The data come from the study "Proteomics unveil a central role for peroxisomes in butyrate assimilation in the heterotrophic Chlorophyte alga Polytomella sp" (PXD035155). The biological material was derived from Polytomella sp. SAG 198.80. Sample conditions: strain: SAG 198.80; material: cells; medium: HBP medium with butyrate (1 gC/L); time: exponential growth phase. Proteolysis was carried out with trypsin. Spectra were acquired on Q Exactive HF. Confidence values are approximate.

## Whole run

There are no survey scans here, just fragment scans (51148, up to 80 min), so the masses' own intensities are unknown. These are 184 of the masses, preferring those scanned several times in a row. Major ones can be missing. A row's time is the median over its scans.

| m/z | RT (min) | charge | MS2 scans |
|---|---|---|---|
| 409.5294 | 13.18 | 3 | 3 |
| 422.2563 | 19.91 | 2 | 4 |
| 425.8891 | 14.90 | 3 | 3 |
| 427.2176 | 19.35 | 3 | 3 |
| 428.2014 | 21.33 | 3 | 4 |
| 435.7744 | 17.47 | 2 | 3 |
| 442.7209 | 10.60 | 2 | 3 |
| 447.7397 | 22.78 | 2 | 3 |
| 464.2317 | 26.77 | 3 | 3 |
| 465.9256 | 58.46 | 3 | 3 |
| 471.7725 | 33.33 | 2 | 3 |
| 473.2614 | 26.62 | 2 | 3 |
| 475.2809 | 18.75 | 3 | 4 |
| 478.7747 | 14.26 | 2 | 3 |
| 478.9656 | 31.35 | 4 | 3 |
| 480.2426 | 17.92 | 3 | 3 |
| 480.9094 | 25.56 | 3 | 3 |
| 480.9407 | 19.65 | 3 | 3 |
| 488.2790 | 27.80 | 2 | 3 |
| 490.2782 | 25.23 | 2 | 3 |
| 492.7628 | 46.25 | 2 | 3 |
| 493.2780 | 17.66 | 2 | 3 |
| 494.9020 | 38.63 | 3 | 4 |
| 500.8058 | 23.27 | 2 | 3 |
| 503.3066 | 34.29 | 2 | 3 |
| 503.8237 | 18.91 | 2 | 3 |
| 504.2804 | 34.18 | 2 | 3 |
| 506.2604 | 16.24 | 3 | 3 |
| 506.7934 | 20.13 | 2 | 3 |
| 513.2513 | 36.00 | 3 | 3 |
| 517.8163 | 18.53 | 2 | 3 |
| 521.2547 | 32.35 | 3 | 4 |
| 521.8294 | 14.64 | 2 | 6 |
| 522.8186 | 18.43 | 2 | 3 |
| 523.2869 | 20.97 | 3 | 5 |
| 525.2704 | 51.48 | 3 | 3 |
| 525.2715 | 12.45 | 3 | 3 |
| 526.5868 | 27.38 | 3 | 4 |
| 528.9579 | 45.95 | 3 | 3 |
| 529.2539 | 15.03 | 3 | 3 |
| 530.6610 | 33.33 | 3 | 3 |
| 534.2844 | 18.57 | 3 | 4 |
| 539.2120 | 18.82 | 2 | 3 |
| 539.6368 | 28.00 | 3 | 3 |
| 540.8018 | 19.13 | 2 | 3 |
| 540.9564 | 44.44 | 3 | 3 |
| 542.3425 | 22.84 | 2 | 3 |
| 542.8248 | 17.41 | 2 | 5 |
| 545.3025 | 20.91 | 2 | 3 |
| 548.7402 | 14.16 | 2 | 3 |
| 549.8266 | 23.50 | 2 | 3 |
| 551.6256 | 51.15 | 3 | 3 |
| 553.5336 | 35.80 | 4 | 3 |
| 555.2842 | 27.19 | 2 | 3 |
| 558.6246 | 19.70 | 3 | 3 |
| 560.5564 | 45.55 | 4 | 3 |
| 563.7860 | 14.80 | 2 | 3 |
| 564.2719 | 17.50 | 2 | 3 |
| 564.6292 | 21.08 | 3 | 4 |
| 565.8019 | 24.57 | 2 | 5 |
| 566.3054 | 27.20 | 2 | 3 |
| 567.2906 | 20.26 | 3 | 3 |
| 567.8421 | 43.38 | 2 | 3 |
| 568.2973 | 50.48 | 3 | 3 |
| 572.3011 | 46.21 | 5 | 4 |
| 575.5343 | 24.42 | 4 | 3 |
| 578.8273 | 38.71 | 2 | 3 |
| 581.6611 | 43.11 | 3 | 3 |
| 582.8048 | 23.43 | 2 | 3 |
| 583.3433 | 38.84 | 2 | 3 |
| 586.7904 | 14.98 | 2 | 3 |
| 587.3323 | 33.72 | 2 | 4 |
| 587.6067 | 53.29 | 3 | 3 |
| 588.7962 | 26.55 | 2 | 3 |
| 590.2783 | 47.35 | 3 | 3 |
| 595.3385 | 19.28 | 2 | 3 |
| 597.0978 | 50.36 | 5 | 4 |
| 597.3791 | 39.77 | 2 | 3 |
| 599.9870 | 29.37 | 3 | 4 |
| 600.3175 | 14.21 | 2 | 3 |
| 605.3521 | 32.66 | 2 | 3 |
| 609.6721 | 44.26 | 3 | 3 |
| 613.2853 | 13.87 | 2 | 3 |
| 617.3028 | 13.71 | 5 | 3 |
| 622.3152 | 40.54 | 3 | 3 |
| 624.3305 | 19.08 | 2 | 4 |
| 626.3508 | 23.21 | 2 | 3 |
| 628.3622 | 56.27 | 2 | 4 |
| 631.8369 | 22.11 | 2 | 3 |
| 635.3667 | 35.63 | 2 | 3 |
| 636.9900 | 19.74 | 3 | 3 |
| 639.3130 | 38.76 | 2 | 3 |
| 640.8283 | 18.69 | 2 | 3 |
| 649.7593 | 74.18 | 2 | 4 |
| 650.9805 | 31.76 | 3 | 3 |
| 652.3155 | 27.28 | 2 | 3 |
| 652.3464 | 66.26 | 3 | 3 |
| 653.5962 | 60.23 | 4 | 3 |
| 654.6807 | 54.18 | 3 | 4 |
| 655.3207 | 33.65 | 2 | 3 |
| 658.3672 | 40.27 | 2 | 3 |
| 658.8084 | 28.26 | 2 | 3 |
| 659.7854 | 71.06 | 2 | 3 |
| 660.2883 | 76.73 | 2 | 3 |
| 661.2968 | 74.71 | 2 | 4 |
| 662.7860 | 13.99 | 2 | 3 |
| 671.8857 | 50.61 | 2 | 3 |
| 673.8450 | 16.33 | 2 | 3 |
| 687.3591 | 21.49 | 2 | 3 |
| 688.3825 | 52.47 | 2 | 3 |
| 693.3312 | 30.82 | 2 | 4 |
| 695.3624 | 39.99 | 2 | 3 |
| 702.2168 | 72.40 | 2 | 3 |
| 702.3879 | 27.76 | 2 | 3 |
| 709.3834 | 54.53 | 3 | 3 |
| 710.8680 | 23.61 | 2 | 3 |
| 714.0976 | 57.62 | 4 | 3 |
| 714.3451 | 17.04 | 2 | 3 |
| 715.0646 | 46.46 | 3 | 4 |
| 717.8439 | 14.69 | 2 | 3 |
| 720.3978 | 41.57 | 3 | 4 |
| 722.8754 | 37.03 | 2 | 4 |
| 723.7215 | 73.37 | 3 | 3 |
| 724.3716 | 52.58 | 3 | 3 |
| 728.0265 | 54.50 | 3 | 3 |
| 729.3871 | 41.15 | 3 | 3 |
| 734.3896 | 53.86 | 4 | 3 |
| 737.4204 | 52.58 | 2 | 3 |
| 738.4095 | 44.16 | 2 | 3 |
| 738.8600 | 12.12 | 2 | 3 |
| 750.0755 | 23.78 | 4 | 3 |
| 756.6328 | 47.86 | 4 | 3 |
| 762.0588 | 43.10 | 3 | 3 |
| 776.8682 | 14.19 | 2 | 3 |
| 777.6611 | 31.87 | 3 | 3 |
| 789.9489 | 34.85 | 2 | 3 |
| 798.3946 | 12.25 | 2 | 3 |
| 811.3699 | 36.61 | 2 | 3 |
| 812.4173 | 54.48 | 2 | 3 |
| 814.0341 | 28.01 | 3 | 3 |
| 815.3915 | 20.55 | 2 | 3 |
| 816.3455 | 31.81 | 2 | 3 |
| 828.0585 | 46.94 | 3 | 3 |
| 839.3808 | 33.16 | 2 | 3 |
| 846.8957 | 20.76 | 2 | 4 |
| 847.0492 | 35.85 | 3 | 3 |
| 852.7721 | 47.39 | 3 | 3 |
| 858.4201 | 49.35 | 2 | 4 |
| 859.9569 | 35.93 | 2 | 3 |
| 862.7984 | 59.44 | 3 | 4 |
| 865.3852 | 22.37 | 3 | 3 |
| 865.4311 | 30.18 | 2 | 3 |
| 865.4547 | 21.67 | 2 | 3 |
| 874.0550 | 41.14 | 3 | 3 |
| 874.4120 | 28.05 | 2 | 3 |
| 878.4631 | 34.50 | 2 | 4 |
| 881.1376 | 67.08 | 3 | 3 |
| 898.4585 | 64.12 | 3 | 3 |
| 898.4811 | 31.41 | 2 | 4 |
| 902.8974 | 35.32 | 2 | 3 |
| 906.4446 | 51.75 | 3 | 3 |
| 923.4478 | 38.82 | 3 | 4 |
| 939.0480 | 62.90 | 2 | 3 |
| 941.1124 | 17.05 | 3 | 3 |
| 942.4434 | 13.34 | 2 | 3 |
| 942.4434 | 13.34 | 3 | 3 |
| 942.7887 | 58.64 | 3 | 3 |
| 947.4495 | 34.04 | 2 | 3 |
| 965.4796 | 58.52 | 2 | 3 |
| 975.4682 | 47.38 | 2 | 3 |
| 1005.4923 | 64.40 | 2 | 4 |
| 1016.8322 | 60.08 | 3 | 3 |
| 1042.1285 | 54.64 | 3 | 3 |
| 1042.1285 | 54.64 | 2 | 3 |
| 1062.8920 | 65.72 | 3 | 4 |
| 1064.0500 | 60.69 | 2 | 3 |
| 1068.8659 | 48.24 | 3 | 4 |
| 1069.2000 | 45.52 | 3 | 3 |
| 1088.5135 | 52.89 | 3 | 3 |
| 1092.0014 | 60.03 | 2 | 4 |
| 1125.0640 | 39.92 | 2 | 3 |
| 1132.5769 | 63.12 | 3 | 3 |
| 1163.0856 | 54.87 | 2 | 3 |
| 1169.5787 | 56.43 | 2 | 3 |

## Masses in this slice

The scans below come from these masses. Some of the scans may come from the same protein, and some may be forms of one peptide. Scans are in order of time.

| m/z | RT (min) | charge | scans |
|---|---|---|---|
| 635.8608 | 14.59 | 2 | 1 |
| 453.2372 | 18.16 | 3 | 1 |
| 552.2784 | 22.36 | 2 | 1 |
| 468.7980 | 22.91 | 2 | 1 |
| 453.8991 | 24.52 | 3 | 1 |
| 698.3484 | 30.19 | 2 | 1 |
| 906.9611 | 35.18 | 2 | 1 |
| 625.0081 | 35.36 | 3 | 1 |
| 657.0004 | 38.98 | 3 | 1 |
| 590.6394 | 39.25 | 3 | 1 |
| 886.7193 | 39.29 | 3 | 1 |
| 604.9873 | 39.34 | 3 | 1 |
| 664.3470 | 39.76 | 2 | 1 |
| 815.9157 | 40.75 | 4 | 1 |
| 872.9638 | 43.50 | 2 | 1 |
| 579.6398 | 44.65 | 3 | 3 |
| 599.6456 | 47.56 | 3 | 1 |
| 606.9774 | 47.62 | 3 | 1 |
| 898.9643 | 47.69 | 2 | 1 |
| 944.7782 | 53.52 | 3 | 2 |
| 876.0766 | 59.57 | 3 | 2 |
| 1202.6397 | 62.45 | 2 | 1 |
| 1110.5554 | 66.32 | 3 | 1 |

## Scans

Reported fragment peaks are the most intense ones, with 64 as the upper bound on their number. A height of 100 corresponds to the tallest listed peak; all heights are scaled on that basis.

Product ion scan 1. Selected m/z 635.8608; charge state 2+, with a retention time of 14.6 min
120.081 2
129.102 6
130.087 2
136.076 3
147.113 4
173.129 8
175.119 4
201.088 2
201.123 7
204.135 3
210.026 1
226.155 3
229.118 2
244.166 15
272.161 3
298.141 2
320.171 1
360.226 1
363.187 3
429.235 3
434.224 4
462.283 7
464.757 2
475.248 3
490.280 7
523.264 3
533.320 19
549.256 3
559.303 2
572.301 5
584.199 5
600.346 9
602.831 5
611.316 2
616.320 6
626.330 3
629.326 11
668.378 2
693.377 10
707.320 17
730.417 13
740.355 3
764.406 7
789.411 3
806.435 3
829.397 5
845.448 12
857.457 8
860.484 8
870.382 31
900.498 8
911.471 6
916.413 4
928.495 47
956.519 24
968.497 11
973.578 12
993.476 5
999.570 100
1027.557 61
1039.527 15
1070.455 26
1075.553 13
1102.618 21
Peak assignments: y1 +K 147.113, y2 +P 244.166, y7 860.484, y8 +L 973.578, y9 +E 1102.618, y10²⁺ +P 600.346, b3 +APE 298.141, b6 +LTR 668.378, b8 +PY 928.495, b8²⁺ 464.757, b9 +V 1027.557, y1-H2O 129.102, y1-NH3 130.087, y2-H2O 226.155, b8-NH3 911.471, a8 900.498, Imm-Y 136.076
Possible sequences:
1. APELTRPYVPK	high
Source protein: TOG domain-containing protein (PPAR00522_LOCUS16125, A0A7S0VCH6, Polytomella parva)
Likely co-fragmented peptide: SLAEYASDASEK, 2+, precursor 635.79. Ions: b2 201.123, b3 272.161, y3 363.187, y4 434.224, y5 549.256, y7 707.320, y8 870.382

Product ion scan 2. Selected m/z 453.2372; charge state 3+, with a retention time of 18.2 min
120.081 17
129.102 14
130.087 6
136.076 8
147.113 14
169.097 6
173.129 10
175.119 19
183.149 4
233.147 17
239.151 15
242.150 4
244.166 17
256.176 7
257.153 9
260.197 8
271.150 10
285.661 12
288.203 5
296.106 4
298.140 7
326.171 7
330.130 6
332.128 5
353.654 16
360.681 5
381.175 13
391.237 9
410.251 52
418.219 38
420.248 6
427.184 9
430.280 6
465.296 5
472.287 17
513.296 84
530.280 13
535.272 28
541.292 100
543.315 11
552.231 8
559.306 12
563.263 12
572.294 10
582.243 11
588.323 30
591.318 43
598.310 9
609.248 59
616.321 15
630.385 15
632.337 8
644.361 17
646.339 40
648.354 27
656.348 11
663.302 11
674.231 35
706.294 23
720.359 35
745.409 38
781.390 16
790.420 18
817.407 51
Peak assignments: y1 +K 147.113, y2 +L 260.197, y3 +M 391.237, y5 +AE 591.318, y6 +E 720.359, y6²⁺ 360.681, y7 +P 817.407, b2 +VR 256.176, b4 +PG 410.251, b5 +M 541.292, b5²⁺ 271.150, y1-H2O 129.102, y1-NH3 130.087, b2-NH3 239.151, b2-NH3²⁺ 120.081, a5 513.296, internal PEA 298.140, internal EAE 330.130, internal AEM 332.128, internal PEAE 427.184
Possible sequences:
1. VRPGMPEAEMLK	high
Source protein: aspartate carbamoyltransferase (PPAR00522_LOCUS6711, A0A7S0YB25, Polytomella parva)

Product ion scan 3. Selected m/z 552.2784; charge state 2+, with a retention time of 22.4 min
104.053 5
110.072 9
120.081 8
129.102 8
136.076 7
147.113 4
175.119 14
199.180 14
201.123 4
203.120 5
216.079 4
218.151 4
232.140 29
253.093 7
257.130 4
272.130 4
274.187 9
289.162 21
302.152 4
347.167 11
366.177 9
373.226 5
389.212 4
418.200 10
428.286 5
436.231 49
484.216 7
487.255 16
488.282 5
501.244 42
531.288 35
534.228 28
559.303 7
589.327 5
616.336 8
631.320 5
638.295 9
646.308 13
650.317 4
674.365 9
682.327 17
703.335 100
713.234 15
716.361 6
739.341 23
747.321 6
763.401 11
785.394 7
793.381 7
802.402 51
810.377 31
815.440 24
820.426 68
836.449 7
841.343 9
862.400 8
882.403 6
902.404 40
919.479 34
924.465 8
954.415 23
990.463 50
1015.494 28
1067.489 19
Peak assignments: y1 +R 175.119, y2 +G 232.140, y3 +N[Deamidated] 347.167, y4 +A 418.200, y5 +L 531.288, y6 +D 646.308, y7 +G 703.335, y8 +V 802.402, y10 +GM 990.463, b3 +IGM 302.152, Imm-M 104.053
Possible sequences:
1. IGMVGDLAN[Deamidated]GR	high
Source protein: aspartate carbamoyltransferase (PPAR00522_LOCUS6711, A0A7S0YB25, Polytomella parva)

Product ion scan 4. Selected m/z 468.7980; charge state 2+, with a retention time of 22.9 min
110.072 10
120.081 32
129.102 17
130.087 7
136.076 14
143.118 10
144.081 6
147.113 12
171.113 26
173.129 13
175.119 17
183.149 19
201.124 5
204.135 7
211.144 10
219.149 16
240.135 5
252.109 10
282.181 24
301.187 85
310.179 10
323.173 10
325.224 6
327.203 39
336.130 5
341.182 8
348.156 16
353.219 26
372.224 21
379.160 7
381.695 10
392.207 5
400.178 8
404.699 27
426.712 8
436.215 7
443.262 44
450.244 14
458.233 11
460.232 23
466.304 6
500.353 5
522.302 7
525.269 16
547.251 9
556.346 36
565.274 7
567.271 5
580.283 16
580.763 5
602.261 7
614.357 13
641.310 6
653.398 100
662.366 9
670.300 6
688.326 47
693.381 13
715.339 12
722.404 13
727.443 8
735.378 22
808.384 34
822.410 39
Peak assignments: y1 +K 147.113, y2 +G 204.135, y3 +P 301.187, y4 +A 372.224, y5 +A 443.262, y6 +I 556.346, y7 +P 653.398, y7²⁺ 327.203, b2 +VA 171.113, y1-H2O 129.102, y1-NH3 130.087, a2 143.118, internal AAP 240.135, internal ALP 282.181, internal PIAA 353.219
Possible sequences:
1. VALPIAAPGK	high
Source protein: Uncharacterized protein (PPAR00522_LOCUS3661, A0A7S0Y986, Polytomella parva)

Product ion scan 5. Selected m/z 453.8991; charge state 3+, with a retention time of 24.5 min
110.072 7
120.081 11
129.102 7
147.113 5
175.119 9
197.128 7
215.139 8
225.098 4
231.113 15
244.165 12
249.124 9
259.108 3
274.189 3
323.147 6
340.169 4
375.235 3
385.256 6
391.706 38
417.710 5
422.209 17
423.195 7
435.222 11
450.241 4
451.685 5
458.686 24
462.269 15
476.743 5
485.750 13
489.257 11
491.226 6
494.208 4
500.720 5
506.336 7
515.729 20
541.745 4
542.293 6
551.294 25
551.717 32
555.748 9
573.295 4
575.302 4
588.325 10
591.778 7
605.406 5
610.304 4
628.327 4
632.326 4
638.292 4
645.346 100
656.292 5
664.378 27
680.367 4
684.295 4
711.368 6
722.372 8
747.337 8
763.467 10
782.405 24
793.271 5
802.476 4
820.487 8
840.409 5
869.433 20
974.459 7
Peak assignments: y1 +R 175.119, y3 +QW 489.257, y4 +V 588.325, y5 +G 645.346, y6 +H 782.405, y6²⁺ 391.706, y7 +S 869.433, y7²⁺ 435.222, y8²⁺ +T 485.750, y9²⁺ +L 542.293, y8-H2O²⁺ 476.743, b2-H2O 259.108, a2 249.124, internal LT-H2O 197.128, internal LT 215.139, internal SH 225.098, Imm-H 110.072, Imm-F 120.081
Possible sequences:
1. EFLTSHGVQWR	high
Source protein: aspartate carbamoyltransferase (PPAR00522_LOCUS6711, A0A7S0YB25, Polytomella parva)
Likely co-fragmented peptide: SGGTVFVLK, 2+, precursor 454.27. Ions: y1 147.113, y4 506.336, y5 605.406, y7 763.467, y8 820.487

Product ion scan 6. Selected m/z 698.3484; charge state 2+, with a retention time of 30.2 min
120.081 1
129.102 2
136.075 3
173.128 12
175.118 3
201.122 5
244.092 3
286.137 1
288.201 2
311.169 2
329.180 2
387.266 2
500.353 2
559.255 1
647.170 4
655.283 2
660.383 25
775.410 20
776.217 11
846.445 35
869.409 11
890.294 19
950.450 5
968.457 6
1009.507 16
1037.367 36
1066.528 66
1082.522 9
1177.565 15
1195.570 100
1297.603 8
Peak assignments: y1 +R 175.118, y2 +L 288.201, y3 +V 387.266, y4 +I 500.353, y5 +C[Carbamidomethyl] 660.383, y6 +D 775.410, y7 +A 846.445, y8 +Y 1009.507, y9 +G 1066.528, y10 +E 1195.570, b2 +TV 201.122, y10-H2O 1177.565, a2 173.128, internal VEG 286.137, Imm-Y 136.075
Possible sequences:
1. TVEGYADC[Carbamidomethyl]IVLR	high
Source protein: aspartate carbamoyltransferase (PPAR00522_LOCUS6711, A0A7S0YB25, Polytomella parva)

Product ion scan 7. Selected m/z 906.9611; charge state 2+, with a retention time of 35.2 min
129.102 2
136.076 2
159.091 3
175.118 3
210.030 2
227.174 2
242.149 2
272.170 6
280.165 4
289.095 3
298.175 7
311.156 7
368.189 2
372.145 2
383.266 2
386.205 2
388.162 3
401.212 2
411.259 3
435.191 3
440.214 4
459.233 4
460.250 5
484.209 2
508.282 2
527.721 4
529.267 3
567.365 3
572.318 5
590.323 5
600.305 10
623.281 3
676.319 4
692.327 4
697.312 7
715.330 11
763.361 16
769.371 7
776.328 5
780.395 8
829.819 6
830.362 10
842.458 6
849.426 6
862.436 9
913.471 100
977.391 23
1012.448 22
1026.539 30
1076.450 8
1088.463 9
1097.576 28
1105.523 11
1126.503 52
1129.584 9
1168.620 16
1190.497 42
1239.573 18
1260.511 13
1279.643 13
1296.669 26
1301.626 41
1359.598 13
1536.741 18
Peak assignments: y1 +R 175.118, y2 +P 272.170, y3 +E 401.212, y4 +Q 529.267, y5 +A 600.305, y6 +D 715.330, y7 +D 830.362, y8 +M[Oxidation] 977.391, y9 +V 1076.450, y10 +N 1190.497, y6-H2O 697.312, y10-CH4SO 1126.503
Possible sequences:
1. LVPSLLNVM[Oxidation]DDAQEPR	high
Source protein: TOG domain-containing protein (PPAR00522_LOCUS16125, A0A7S0VCH6, Polytomella parva)

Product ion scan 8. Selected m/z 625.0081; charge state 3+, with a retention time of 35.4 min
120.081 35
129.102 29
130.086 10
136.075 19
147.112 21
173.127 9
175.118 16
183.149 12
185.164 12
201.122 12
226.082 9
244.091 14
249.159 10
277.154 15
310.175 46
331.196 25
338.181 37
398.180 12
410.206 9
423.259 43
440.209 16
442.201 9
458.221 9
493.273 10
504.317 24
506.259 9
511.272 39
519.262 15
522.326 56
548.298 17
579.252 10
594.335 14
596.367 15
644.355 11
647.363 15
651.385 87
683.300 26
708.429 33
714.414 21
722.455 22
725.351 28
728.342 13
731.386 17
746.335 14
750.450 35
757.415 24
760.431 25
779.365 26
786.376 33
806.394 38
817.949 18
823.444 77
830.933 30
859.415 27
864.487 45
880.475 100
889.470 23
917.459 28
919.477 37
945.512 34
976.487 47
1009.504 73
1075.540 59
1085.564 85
Peak assignments: y1 +K 147.112, y2 +Y 310.175, y3 +L 423.259, y4 +V 522.326, y6 +SV 708.429, y7 +D 823.444, y8 +G 880.475, y9 +E 1009.504, b4 504.317, b5 +F 651.385, b6 +V 750.450, b7 +N 864.487, y1-H2O 129.102, y1-NH3 130.086, a6 722.455, internal YFV 410.206, Imm-F 120.081, Imm-Y 136.075
Possible sequences:
1. KVLYFVNEGDSVVLYK	high
Source protein: TOG domain-containing protein (PPAR00522_LOCUS16125, A0A7S0VCH6, Polytomella parva)

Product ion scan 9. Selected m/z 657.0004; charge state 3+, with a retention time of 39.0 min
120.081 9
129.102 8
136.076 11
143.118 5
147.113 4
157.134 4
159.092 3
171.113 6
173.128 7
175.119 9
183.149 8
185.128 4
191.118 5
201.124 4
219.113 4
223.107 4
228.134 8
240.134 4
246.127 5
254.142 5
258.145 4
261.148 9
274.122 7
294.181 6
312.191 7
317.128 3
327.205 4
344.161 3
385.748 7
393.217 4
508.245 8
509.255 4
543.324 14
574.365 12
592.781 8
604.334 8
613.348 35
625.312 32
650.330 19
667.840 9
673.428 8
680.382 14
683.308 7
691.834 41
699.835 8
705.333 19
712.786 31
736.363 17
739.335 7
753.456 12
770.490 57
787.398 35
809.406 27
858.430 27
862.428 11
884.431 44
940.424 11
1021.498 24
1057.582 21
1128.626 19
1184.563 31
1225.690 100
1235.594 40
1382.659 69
Peak assignments: y1 +R 175.119, y5 543.324, y6 +H 680.382, y10 1184.563, y10²⁺ 592.781, y12²⁺ +VD 699.835, b2 +IA 185.128, b15²⁺ 862.428, y11-CH4SO 1235.594, y12-CH4SO²⁺ 667.840, y15-NH3²⁺ 884.431, a2 157.134
Possible sequences:
1. IAIC[Carbamidomethyl]LVDDM[Oxidation]LEHSPLAR	fairly high
Source protein: TOG domain-containing protein (PPAR00522_LOCUS16125, A0A7S0VCH6, Polytomella parva)

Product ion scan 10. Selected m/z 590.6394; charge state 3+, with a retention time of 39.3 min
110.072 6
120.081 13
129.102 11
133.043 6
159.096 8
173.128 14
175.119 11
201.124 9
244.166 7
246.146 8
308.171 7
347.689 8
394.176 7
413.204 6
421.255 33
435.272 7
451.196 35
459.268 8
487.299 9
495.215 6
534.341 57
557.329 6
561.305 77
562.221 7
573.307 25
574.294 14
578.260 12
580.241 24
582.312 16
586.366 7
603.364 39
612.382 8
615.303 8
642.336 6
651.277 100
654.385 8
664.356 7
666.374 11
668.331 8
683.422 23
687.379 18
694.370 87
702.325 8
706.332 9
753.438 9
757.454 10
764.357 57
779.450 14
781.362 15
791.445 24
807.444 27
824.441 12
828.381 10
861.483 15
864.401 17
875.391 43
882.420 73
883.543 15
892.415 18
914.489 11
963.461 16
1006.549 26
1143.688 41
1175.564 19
Peak assignments: y3 +C[Carbamidomethyl]SK 394.176, y4 +G 451.196, y5 +E 580.241, y6 +A 651.277, y7 +I 764.357, y8 +Q 892.415, y9 +A 963.461, b3 +HAV 308.171, b4 +L 421.255, b5 +I 534.341, b6 +C[Carbamidomethyl] 694.370, b6²⁺ 347.689, b7 +L 807.444, b9 +AQ 1006.549, y1-H2O 129.102, y8-NH3 875.391, a6 666.374, Imm-H 110.072, Imm-C(cam) 133.043
Possible sequences:
1. HAVLIC[Carbamidomethyl]LAQIAEGC[Carbamidomethyl]SK	high
Source protein: TOG domain-containing protein (PPAR00522_LOCUS16125, A0A7S0VCH6, Polytomella parva)

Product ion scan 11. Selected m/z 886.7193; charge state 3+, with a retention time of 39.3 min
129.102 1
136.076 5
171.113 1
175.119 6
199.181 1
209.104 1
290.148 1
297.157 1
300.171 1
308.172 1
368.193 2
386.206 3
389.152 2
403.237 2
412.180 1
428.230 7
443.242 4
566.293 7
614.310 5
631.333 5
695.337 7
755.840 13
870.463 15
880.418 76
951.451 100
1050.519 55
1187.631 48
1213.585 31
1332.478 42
Peak assignments: y1 +R 175.119, y2 +D 290.148, y3 +L 403.237, y4 +Y 566.293, y5 +E 695.337, y7 +GQ 880.418, y8 +A 951.451, y9 +V 1050.519, y10 +Y 1213.585, b14 1332.478, y3-NH3 386.206, internal GL 171.113, Imm-Y 136.076
Possible sequences:
1. GDGLDSNEDAGEGDLYVAGQEYLDR	fairly high
Source protein: TOG domain-containing protein (PPAR00522_LOCUS16125, A0A7S0VCH6, Polytomella parva)

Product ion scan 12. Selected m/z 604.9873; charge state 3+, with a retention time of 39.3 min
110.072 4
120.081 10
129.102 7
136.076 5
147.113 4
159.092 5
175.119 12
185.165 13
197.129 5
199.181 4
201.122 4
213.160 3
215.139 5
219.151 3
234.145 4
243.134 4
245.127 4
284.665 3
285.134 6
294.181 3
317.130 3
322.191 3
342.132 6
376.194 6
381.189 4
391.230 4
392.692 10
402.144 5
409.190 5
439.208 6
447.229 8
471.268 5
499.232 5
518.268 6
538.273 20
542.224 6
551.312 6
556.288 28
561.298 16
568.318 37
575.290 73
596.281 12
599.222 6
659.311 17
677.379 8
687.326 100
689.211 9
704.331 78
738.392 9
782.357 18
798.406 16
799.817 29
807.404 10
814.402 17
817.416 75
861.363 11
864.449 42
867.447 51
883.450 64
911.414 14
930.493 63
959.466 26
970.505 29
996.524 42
Peak assignments: y1 +R 175.119, y3 +NS 376.194, y4 +A 447.229, y5 +A 518.268, y6 +G 575.290, y7 +E 704.331, y8 +L 817.416, y9 +L 930.493, b2 +HF 285.134, b5 +ATV 556.288, b6 +M 687.326, b7²⁺ +P 392.692, b8 +V 883.450, b9 +L 996.524, y2-NH3 245.127, b4-H2O 439.208, b5-H2O 538.273, internal VL-CO 185.165, internal PV 197.129, internal TV 201.122, internal VL 213.160, internal LE-CO 215.139, internal LE 243.134, Imm-H 110.072, Imm-F 120.081
Possible sequences:
1. HFATVMPVLLEGAANSR	high
Source protein: TOG domain-containing protein (PPAR00522_LOCUS16125, A0A7S0VCH6, Polytomella parva)

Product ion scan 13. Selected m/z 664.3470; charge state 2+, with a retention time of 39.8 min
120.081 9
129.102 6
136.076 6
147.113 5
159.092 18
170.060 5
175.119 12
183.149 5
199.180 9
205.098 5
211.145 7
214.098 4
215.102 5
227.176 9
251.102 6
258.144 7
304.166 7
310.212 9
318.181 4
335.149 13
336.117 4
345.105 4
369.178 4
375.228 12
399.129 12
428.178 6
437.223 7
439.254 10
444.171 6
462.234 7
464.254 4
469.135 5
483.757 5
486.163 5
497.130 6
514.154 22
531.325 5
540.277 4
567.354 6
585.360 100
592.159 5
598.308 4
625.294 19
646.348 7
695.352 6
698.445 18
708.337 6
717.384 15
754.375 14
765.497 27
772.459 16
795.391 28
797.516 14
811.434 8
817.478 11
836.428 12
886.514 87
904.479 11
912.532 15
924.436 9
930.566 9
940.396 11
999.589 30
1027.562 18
Peak assignments: y1 +K 147.113, y3 +VE 375.228, y5 +PL 585.360, y6 +L 698.445, y7 +V 797.516, y8 +D 912.532, y9 +D 1027.562, y1-H2O 129.102, y2-H2O 258.144, y5-H2O 567.354, b3-NH3 399.129, b4-NH3 514.154, internal VLP 310.212, internal NDD 345.105, internal PLVE 439.254, internal NDDV 444.171, Imm-W 159.092
Possible sequences:
1. WNDDVLPLVEK	high
Source protein: TOG domain-containing protein (PPAR00522_LOCUS16125, A0A7S0VCH6, Polytomella parva)

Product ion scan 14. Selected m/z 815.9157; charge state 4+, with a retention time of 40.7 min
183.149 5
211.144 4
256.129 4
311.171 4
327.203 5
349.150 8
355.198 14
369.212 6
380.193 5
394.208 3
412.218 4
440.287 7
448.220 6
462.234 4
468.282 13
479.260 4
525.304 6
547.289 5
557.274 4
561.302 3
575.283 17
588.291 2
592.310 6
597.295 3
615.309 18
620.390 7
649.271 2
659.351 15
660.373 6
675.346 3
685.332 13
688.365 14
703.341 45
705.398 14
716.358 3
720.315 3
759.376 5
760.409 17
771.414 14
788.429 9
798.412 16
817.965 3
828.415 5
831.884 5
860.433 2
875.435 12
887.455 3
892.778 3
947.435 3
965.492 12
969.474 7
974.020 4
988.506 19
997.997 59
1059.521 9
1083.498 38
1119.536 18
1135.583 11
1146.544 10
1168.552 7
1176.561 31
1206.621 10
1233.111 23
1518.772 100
Peak assignments: y6 760.409, y7 +D 875.435, y8 +L 988.506, y9 +F 1135.583, y10 +A 1206.621, y13 +PSQ 1518.772, y14²⁺ +H 828.415, y17²⁺ +PGQ 969.474, y18²⁺ +G 997.997, y21²⁺ +AGD 1119.536, y22²⁺ +N 1176.561, y23²⁺ +L 1233.111, b4-H2O 311.171, internal PI-CO 183.149, internal PI 211.144, internal ASVP 355.198
Possible sequences:
1. AASVASVPILNAGDGPGQHPSQAFLDAYTIHR	fairly high
Source protein: aspartate carbamoyltransferase (PPAR00522_LOCUS6711, A0A7S0YB25, Polytomella parva)

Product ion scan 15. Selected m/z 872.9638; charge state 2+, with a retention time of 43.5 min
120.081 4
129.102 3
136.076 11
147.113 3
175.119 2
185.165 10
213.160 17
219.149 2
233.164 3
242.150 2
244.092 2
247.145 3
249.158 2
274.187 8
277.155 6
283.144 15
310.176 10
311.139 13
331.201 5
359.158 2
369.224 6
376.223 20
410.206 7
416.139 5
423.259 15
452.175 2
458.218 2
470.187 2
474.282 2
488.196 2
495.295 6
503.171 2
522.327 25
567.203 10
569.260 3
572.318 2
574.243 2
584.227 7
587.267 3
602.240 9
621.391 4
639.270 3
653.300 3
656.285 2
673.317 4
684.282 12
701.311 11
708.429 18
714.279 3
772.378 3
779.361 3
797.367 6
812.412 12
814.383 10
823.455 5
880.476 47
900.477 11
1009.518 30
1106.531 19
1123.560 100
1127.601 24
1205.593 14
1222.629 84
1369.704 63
Against scan 8, the neutral mass is about 128.09 Da lighter. Recurring here: that scan's y1, y2, y3, y4, y6, y7, y8 and y9. Shifted by that mass: that scan's b4 to 376.223 (b3 here).
Peak assignments: y1 +K 147.113, y2 +Y 310.176, y3 +L 423.259, y4 +V 522.327, y5 +V 621.391, y6 +S 708.429, y7 +D 823.455, y8 +G 880.476, y9 +E 1009.518, y10 +N 1123.560, y11 +V 1222.629, y12 +F 1369.704, b2 +VL 213.160, b3 +Y 376.223, y1-H2O 129.102, b11-H2O 1205.593, a2 185.165, internal FV-CO 219.149, internal NE 244.092, internal FV 247.145, internal LY-CO 249.158, internal LY 277.155, internal YF-CO 283.144, internal YF 311.139, internal GDSV 359.158, internal YFV 410.206, internal NEGD 416.139, Imm-F 120.081, Imm-Y 136.076
Possible sequences:
1. VLYFVNEGDSVVLYK	high
Source protein: TOG domain-containing protein (PPAR00522_LOCUS16125, A0A7S0VCH6, Polytomella parva)

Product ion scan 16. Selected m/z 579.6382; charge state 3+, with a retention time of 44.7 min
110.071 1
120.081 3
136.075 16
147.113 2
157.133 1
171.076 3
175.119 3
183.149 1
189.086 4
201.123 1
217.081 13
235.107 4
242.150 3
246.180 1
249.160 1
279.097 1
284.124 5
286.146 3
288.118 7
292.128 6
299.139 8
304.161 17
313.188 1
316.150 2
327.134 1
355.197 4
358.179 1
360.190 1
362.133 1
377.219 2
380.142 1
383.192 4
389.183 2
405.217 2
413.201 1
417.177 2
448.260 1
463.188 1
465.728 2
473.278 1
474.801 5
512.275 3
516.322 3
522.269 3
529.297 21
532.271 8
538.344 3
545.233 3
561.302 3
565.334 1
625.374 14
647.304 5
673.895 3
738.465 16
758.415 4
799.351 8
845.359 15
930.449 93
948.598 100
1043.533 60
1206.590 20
Peak assignments: y1 +R 175.119, y4 +HIL 538.344, y5 +S 625.374, y5²⁺ 313.188, y6 +L 738.465, y8 +PL 948.598, y8²⁺ 474.801, b2 +YY 327.134, a2 299.139, internal DTV 316.150, internal M[Oxidation]PL 358.179, internal YDT-H2O 362.133, internal YDT 380.142, internal DTVM[Oxidation] 463.188, Imm-H 110.071, Imm-Y 136.075
Possible sequences:
1. YYDTVM[Oxidation]PLLSHILR	fairly high
Source protein: TOG domain-containing protein (PPAR00522_LOCUS16125, A0A7S0VCH6, Polytomella parva)

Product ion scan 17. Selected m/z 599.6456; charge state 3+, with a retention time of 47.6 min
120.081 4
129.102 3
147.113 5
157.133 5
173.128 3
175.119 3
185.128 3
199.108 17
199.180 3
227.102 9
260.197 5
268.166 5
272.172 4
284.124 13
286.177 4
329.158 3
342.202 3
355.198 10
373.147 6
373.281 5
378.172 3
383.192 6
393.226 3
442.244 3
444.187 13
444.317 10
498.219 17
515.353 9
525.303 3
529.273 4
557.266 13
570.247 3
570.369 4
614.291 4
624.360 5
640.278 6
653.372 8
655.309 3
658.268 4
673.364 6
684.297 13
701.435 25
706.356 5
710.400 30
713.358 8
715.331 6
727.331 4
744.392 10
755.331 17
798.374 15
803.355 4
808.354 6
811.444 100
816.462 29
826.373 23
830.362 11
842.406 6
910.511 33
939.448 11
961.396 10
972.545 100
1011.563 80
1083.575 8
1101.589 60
Relative to scan 7, this peptide measures about 15.99 Da lighter. Recurring here: scan 7's y1, y2, y4, y6 and y7. Moved by the same mass: that scan's y8 to 961.396.
Peak assignments: y1 +R 175.119, y2 +P 272.172, y4 +QE 529.273, y6 +DA 715.331, y7 +D 830.362, y8 +M 961.396, y15²⁺ 842.406
Possible sequences:
1. LVPSLLNVMDDAQEPR	fairly high
Source protein: TOG domain-containing protein (PPAR00522_LOCUS16125, A0A7S0VCH6, Polytomella parva)

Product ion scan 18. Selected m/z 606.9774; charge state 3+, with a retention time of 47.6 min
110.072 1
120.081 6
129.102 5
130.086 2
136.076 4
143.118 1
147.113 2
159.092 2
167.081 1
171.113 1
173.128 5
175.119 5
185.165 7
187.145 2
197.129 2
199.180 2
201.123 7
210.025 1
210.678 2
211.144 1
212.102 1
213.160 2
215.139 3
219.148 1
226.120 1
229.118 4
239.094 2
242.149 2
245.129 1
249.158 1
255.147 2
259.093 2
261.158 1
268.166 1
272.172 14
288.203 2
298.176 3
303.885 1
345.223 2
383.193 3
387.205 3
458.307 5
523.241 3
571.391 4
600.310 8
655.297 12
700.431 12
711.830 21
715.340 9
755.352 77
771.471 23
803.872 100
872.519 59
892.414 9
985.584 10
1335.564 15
Compared with scan 17, this peptide measures about 22.00 Da heavier. Recurring here: that scan's y1, y2 and y6.
Peak assignments: y1 +R 175.119, y2 +P 272.172, y5 +AQE 600.310, y6 +D 715.340, y11²⁺ 655.297, y12²⁺ +L 711.830, y13²⁺ +S 755.352, y14²⁺ +P 803.872, b2 +LV 213.160, y2-NH3 255.147, a2 185.165, internal SL-CO 173.128, internal VP 197.129, internal SL 201.123, internal PSL 298.176
Possible sequences:
1. LVPSLLNVMDDAQEPR + a sodium ion in place of a proton (+21.982 Da) (site open)	fairly high
Source protein: TOG domain-containing protein (PPAR00522_LOCUS16125, A0A7S0VCH6, Polytomella parva)

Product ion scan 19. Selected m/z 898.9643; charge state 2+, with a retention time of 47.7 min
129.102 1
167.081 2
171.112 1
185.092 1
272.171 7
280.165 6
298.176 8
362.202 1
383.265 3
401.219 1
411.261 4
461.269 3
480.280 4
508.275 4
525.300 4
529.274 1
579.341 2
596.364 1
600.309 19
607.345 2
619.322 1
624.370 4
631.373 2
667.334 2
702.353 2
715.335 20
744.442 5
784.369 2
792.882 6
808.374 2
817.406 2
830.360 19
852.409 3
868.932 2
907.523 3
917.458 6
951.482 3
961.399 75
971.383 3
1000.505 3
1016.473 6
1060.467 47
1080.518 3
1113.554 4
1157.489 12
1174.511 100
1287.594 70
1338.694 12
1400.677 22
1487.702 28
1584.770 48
The same neutral mass as scan 17, at another charge and at about the same time. Recurring here: scan 17's y2, y4, y6, y7 and y8.
Peak assignments: y2 +PR 272.171, y4 +QE 529.274, y5 +A 600.309, y6 +D 715.335, y7 +D 830.360, y8 +M 961.399, y9 +V 1060.467, y10 +N 1174.511, y11 +L 1287.594, y12 +L 1400.677, y13 +S 1487.702, y14 +P 1584.770, y14²⁺ 792.882, y10-NH3 1157.489, y14-NH3²⁺ 784.369, internal PS-H2O 167.081, internal PS 185.092, internal PSL-H2O 280.165, internal PSL 298.176, internal PSLL 411.261, internal PSLLN 525.300, internal PSLLNV 624.370
Possible sequences:
1. LVPSLLNVMDDAQEPR	high
Source protein: TOG domain-containing protein (PPAR00522_LOCUS16125, A0A7S0VCH6, Polytomella parva)

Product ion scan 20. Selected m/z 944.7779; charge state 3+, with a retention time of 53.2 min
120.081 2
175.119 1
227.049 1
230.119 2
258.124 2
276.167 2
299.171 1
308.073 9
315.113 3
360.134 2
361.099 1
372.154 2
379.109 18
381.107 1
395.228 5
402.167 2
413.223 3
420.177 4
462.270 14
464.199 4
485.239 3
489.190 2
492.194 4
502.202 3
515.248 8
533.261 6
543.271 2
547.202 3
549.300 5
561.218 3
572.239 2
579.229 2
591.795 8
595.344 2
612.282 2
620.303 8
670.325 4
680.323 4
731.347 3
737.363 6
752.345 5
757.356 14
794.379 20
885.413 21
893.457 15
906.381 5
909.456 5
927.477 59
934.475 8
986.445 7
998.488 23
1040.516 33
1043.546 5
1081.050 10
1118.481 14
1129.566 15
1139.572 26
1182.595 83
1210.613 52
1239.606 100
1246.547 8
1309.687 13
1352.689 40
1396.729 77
Peak assignments: y1 +R 175.119, y2 +T 276.167, y3 +H 413.223, y5 +QE 670.325, y6 +S 757.356, y7 +Q 885.413, y8 +L 998.488, y9²⁺ +S 543.271, y10 +P 1182.595, y10²⁺ 591.795, y11 +G 1239.606, y11²⁺ 620.303, y12 +L 1352.689, b2 +WA 258.124, b4 +AC[Carbamidomethyl] 489.190, b9 986.445, b11-H2O 1246.547, internal LGQ 299.171, internal AC[Carbamidomethyl]Q 360.134, Imm-F 120.081
Possible sequences:
1. WAAC[Carbamidomethyl]QALGQMFTDLGPSLQSQEHTR	high
Source protein: TOG domain-containing protein (PPAR00522_LOCUS16125, A0A7S0VCH6, Polytomella parva)

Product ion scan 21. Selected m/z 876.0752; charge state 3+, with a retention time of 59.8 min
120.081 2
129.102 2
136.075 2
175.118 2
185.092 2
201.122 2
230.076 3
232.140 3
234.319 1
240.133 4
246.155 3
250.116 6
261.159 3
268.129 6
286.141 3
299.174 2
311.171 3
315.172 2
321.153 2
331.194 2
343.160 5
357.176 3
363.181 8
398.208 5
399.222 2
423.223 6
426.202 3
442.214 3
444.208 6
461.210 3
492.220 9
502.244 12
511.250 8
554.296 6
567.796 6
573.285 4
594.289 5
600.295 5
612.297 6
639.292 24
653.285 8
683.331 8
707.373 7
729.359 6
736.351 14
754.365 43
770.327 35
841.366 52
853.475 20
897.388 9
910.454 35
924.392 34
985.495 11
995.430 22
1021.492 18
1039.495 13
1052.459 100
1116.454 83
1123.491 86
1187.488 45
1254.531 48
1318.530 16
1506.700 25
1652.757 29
Peak assignments: -
Possible sequences: no peptide assigned

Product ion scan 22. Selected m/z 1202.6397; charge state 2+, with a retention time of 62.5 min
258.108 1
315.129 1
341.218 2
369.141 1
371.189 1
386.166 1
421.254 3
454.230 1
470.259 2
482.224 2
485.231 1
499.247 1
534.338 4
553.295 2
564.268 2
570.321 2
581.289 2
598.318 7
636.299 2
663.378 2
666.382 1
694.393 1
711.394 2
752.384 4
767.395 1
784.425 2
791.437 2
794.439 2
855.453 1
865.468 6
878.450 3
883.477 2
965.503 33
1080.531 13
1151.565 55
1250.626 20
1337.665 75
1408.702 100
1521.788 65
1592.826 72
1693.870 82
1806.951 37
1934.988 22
Peak assignments: y3 +FVR 421.254, y4 +L 534.338, y5 +E 663.378, y6 +Q 791.437, y8 +SS 965.503, y9 +D 1080.531, y10 +A 1151.565, y11 +V 1250.626, y12 +S 1337.665, y13 +A 1408.702, y14 +L 1521.788, y15 +A 1592.826, y16 +T 1693.870, y17 +L 1806.951, b3 +IVQ 341.218, b4 +E 470.259, b6 +GA 598.318, b7 +L 711.394, b9 +TA 883.477, y14-H2O²⁺ 752.384, b6-NH3 581.289, b8-H2O 794.439, b9-H2O 865.468, a6 570.321, internal QE 258.108, internal QEG 315.129, internal QEL 371.189, internal QEGA 386.166
Possible sequences:
1. IVQEGALTALASVADSSQELFVR	high
Source protein: TOG domain-containing protein (PPAR00522_LOCUS16125, A0A7S0VCH6, Polytomella parva)

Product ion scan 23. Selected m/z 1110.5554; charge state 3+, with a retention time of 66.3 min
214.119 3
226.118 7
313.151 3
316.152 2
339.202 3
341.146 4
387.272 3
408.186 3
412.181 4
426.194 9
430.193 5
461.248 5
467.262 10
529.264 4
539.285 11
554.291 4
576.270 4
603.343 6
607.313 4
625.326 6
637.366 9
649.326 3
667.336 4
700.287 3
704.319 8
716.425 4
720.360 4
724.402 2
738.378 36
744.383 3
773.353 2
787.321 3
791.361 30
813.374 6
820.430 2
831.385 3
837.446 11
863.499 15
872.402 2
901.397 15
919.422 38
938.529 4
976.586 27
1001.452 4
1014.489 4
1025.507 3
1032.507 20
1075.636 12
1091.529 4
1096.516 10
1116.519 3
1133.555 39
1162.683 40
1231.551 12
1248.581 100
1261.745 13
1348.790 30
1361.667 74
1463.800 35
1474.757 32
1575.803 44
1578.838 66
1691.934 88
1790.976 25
Peak assignments: y4 461.248, y5 +D 576.270, y6 +Q 704.319, y7 +S 791.361, y8 +Q 919.422, y9 +L 1032.507, y10 +T 1133.555, y11 +D 1248.581, y12 +I 1361.667, y13 +L 1474.757, y14 +T 1575.803, y19²⁺ 1096.516, b4 426.194, b5 +L 539.285, b6 +Q 667.336, b7 +A 738.378, b8 +V 837.446, y7-H2O 773.353, y8-H2O 901.397, y9-H2O 1014.489, y10-NH3 1116.519, y11-NH3 1231.551, b4-H2O 408.186, b6-H2O 649.326, b7-H2O 720.360, b8-NH3 820.430, internal PQ 226.118, internal SPQ 313.151, internal PQL 339.202, internal PEN 341.146, internal PQLQ 467.262, internal PQLQAV 637.366
Possible sequences:
1. [Acetyl]-ASPQLQAVITSPENFETLIDTLQSQDNTAR	high
Source protein: TOG domain-containing protein (PPAR00522_LOCUS16125, A0A7S0VCH6, Polytomella parva)
Likely co-fragmented peptide: NVSEVLDDSVSVLFLTDIVR, 2+, precursor 1110.59. Ions: b2 214.119, y3 387.272, b4 430.193, b5 529.264, y5 603.343, y6 716.425, y7 863.499, b8 872.402, y8 976.586, y10 1162.683, y11 1261.745, y12 1348.790, y14 1578.838

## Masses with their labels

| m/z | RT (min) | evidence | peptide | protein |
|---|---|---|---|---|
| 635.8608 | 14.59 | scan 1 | APELTRPYVPK | TOG domain-containing protein (A0A7S0VCH6) |
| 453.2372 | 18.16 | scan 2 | VRPGMPEAEMLK | aspartate carbamoyltransferase (A0A7S0YB25) |
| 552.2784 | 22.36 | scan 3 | IGMVGDLAN[Deamidated]GR | aspartate carbamoyltransferase (A0A7S0YB25) |
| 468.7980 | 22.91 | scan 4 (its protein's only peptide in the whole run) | VALPIAAPGK | Uncharacterized protein (A0A7S0Y986) (rests on one peptide) |
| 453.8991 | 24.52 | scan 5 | EFLTSHGVQWR | aspartate carbamoyltransferase (A0A7S0YB25) |
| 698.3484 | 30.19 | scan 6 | TVEGYADC[Carbamidomethyl]IVLR | aspartate carbamoyltransferase (A0A7S0YB25) |
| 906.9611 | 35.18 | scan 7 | LVPSLLNVM[Oxidation]DDAQEPR | TOG domain-containing protein (A0A7S0VCH6) |
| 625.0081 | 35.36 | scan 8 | KVLYFVNEGDSVVLYK | TOG domain-containing protein (A0A7S0VCH6) |
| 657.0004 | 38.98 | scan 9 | IAIC[Carbamidomethyl]LVDDM[Oxidation]LEHSPLAR | TOG domain-containing protein (A0A7S0VCH6) |
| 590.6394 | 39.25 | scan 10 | HAVLIC[Carbamidomethyl]LAQIAEGC[Carbamidomethyl]SK | TOG domain-containing protein (A0A7S0VCH6) |
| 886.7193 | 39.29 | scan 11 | GDGLDSNEDAGEGDLYVAGQEYLDR | TOG domain-containing protein (A0A7S0VCH6) |
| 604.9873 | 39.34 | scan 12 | HFATVMPVLLEGAANSR | TOG domain-containing protein (A0A7S0VCH6) |
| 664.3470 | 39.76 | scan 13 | WNDDVLPLVEK | TOG domain-containing protein (A0A7S0VCH6) |
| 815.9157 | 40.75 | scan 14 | AASVASVPILNAGDGPGQHPSQAFLDAYTIHR | aspartate carbamoyltransferase (A0A7S0YB25) |
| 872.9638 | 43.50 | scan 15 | VLYFVNEGDSVVLYK | TOG domain-containing protein (A0A7S0VCH6) |
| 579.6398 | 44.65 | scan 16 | YYDTVM[Oxidation]PLLSHILR | TOG domain-containing protein (A0A7S0VCH6) |
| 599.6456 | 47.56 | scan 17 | LVPSLLNVMDDAQEPR | TOG domain-containing protein (A0A7S0VCH6) |
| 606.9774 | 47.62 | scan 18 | LVPSLLNVMDDAQEPR, carrying a sodium ion in place of a proton (+21.982 Da) at an undetermined site | TOG domain-containing protein (A0A7S0VCH6) |
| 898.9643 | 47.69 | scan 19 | LVPSLLNVMDDAQEPR | TOG domain-containing protein (A0A7S0VCH6) |
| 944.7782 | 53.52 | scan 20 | WAAC[Carbamidomethyl]QALGQMFTDLGPSLQSQEHTR | TOG domain-containing protein (A0A7S0VCH6) |
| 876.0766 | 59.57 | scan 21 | unassigned | - |
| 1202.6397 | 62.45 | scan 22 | IVQEGALTALASVADSSQELFVR | TOG domain-containing protein (A0A7S0VCH6) |
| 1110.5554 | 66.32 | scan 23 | [Acetyl]-ASPQLQAVITSPENFETLIDTLQSQDNTAR | TOG domain-containing protein (A0A7S0VCH6) |

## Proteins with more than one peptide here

- Scans 1, 7, 8, 9, 10, 11, 12, 13, 15, 16, 17, 18, 19, 20, 22 and 23: 13 peptides of TOG domain-containing protein (PPAR00522_LOCUS16125, A0A7S0VCH6, Polytomella parva). These scans cover residues 2-31, 74-89, 336-360, 391-406, 434-474, 516-552, 877-887, 909-925, 928-944 and 963-973 of its 1150 residues.
- Scans 2, 3, 5, 6 and 14: 5 peptides of aspartate carbamoyltransferase (PPAR00522_LOCUS6711, A0A7S0YB25, Polytomella parva). These scans cover residues 79-90, 144-155, 165-196, 206-216 and 249-259 of its 368 residues.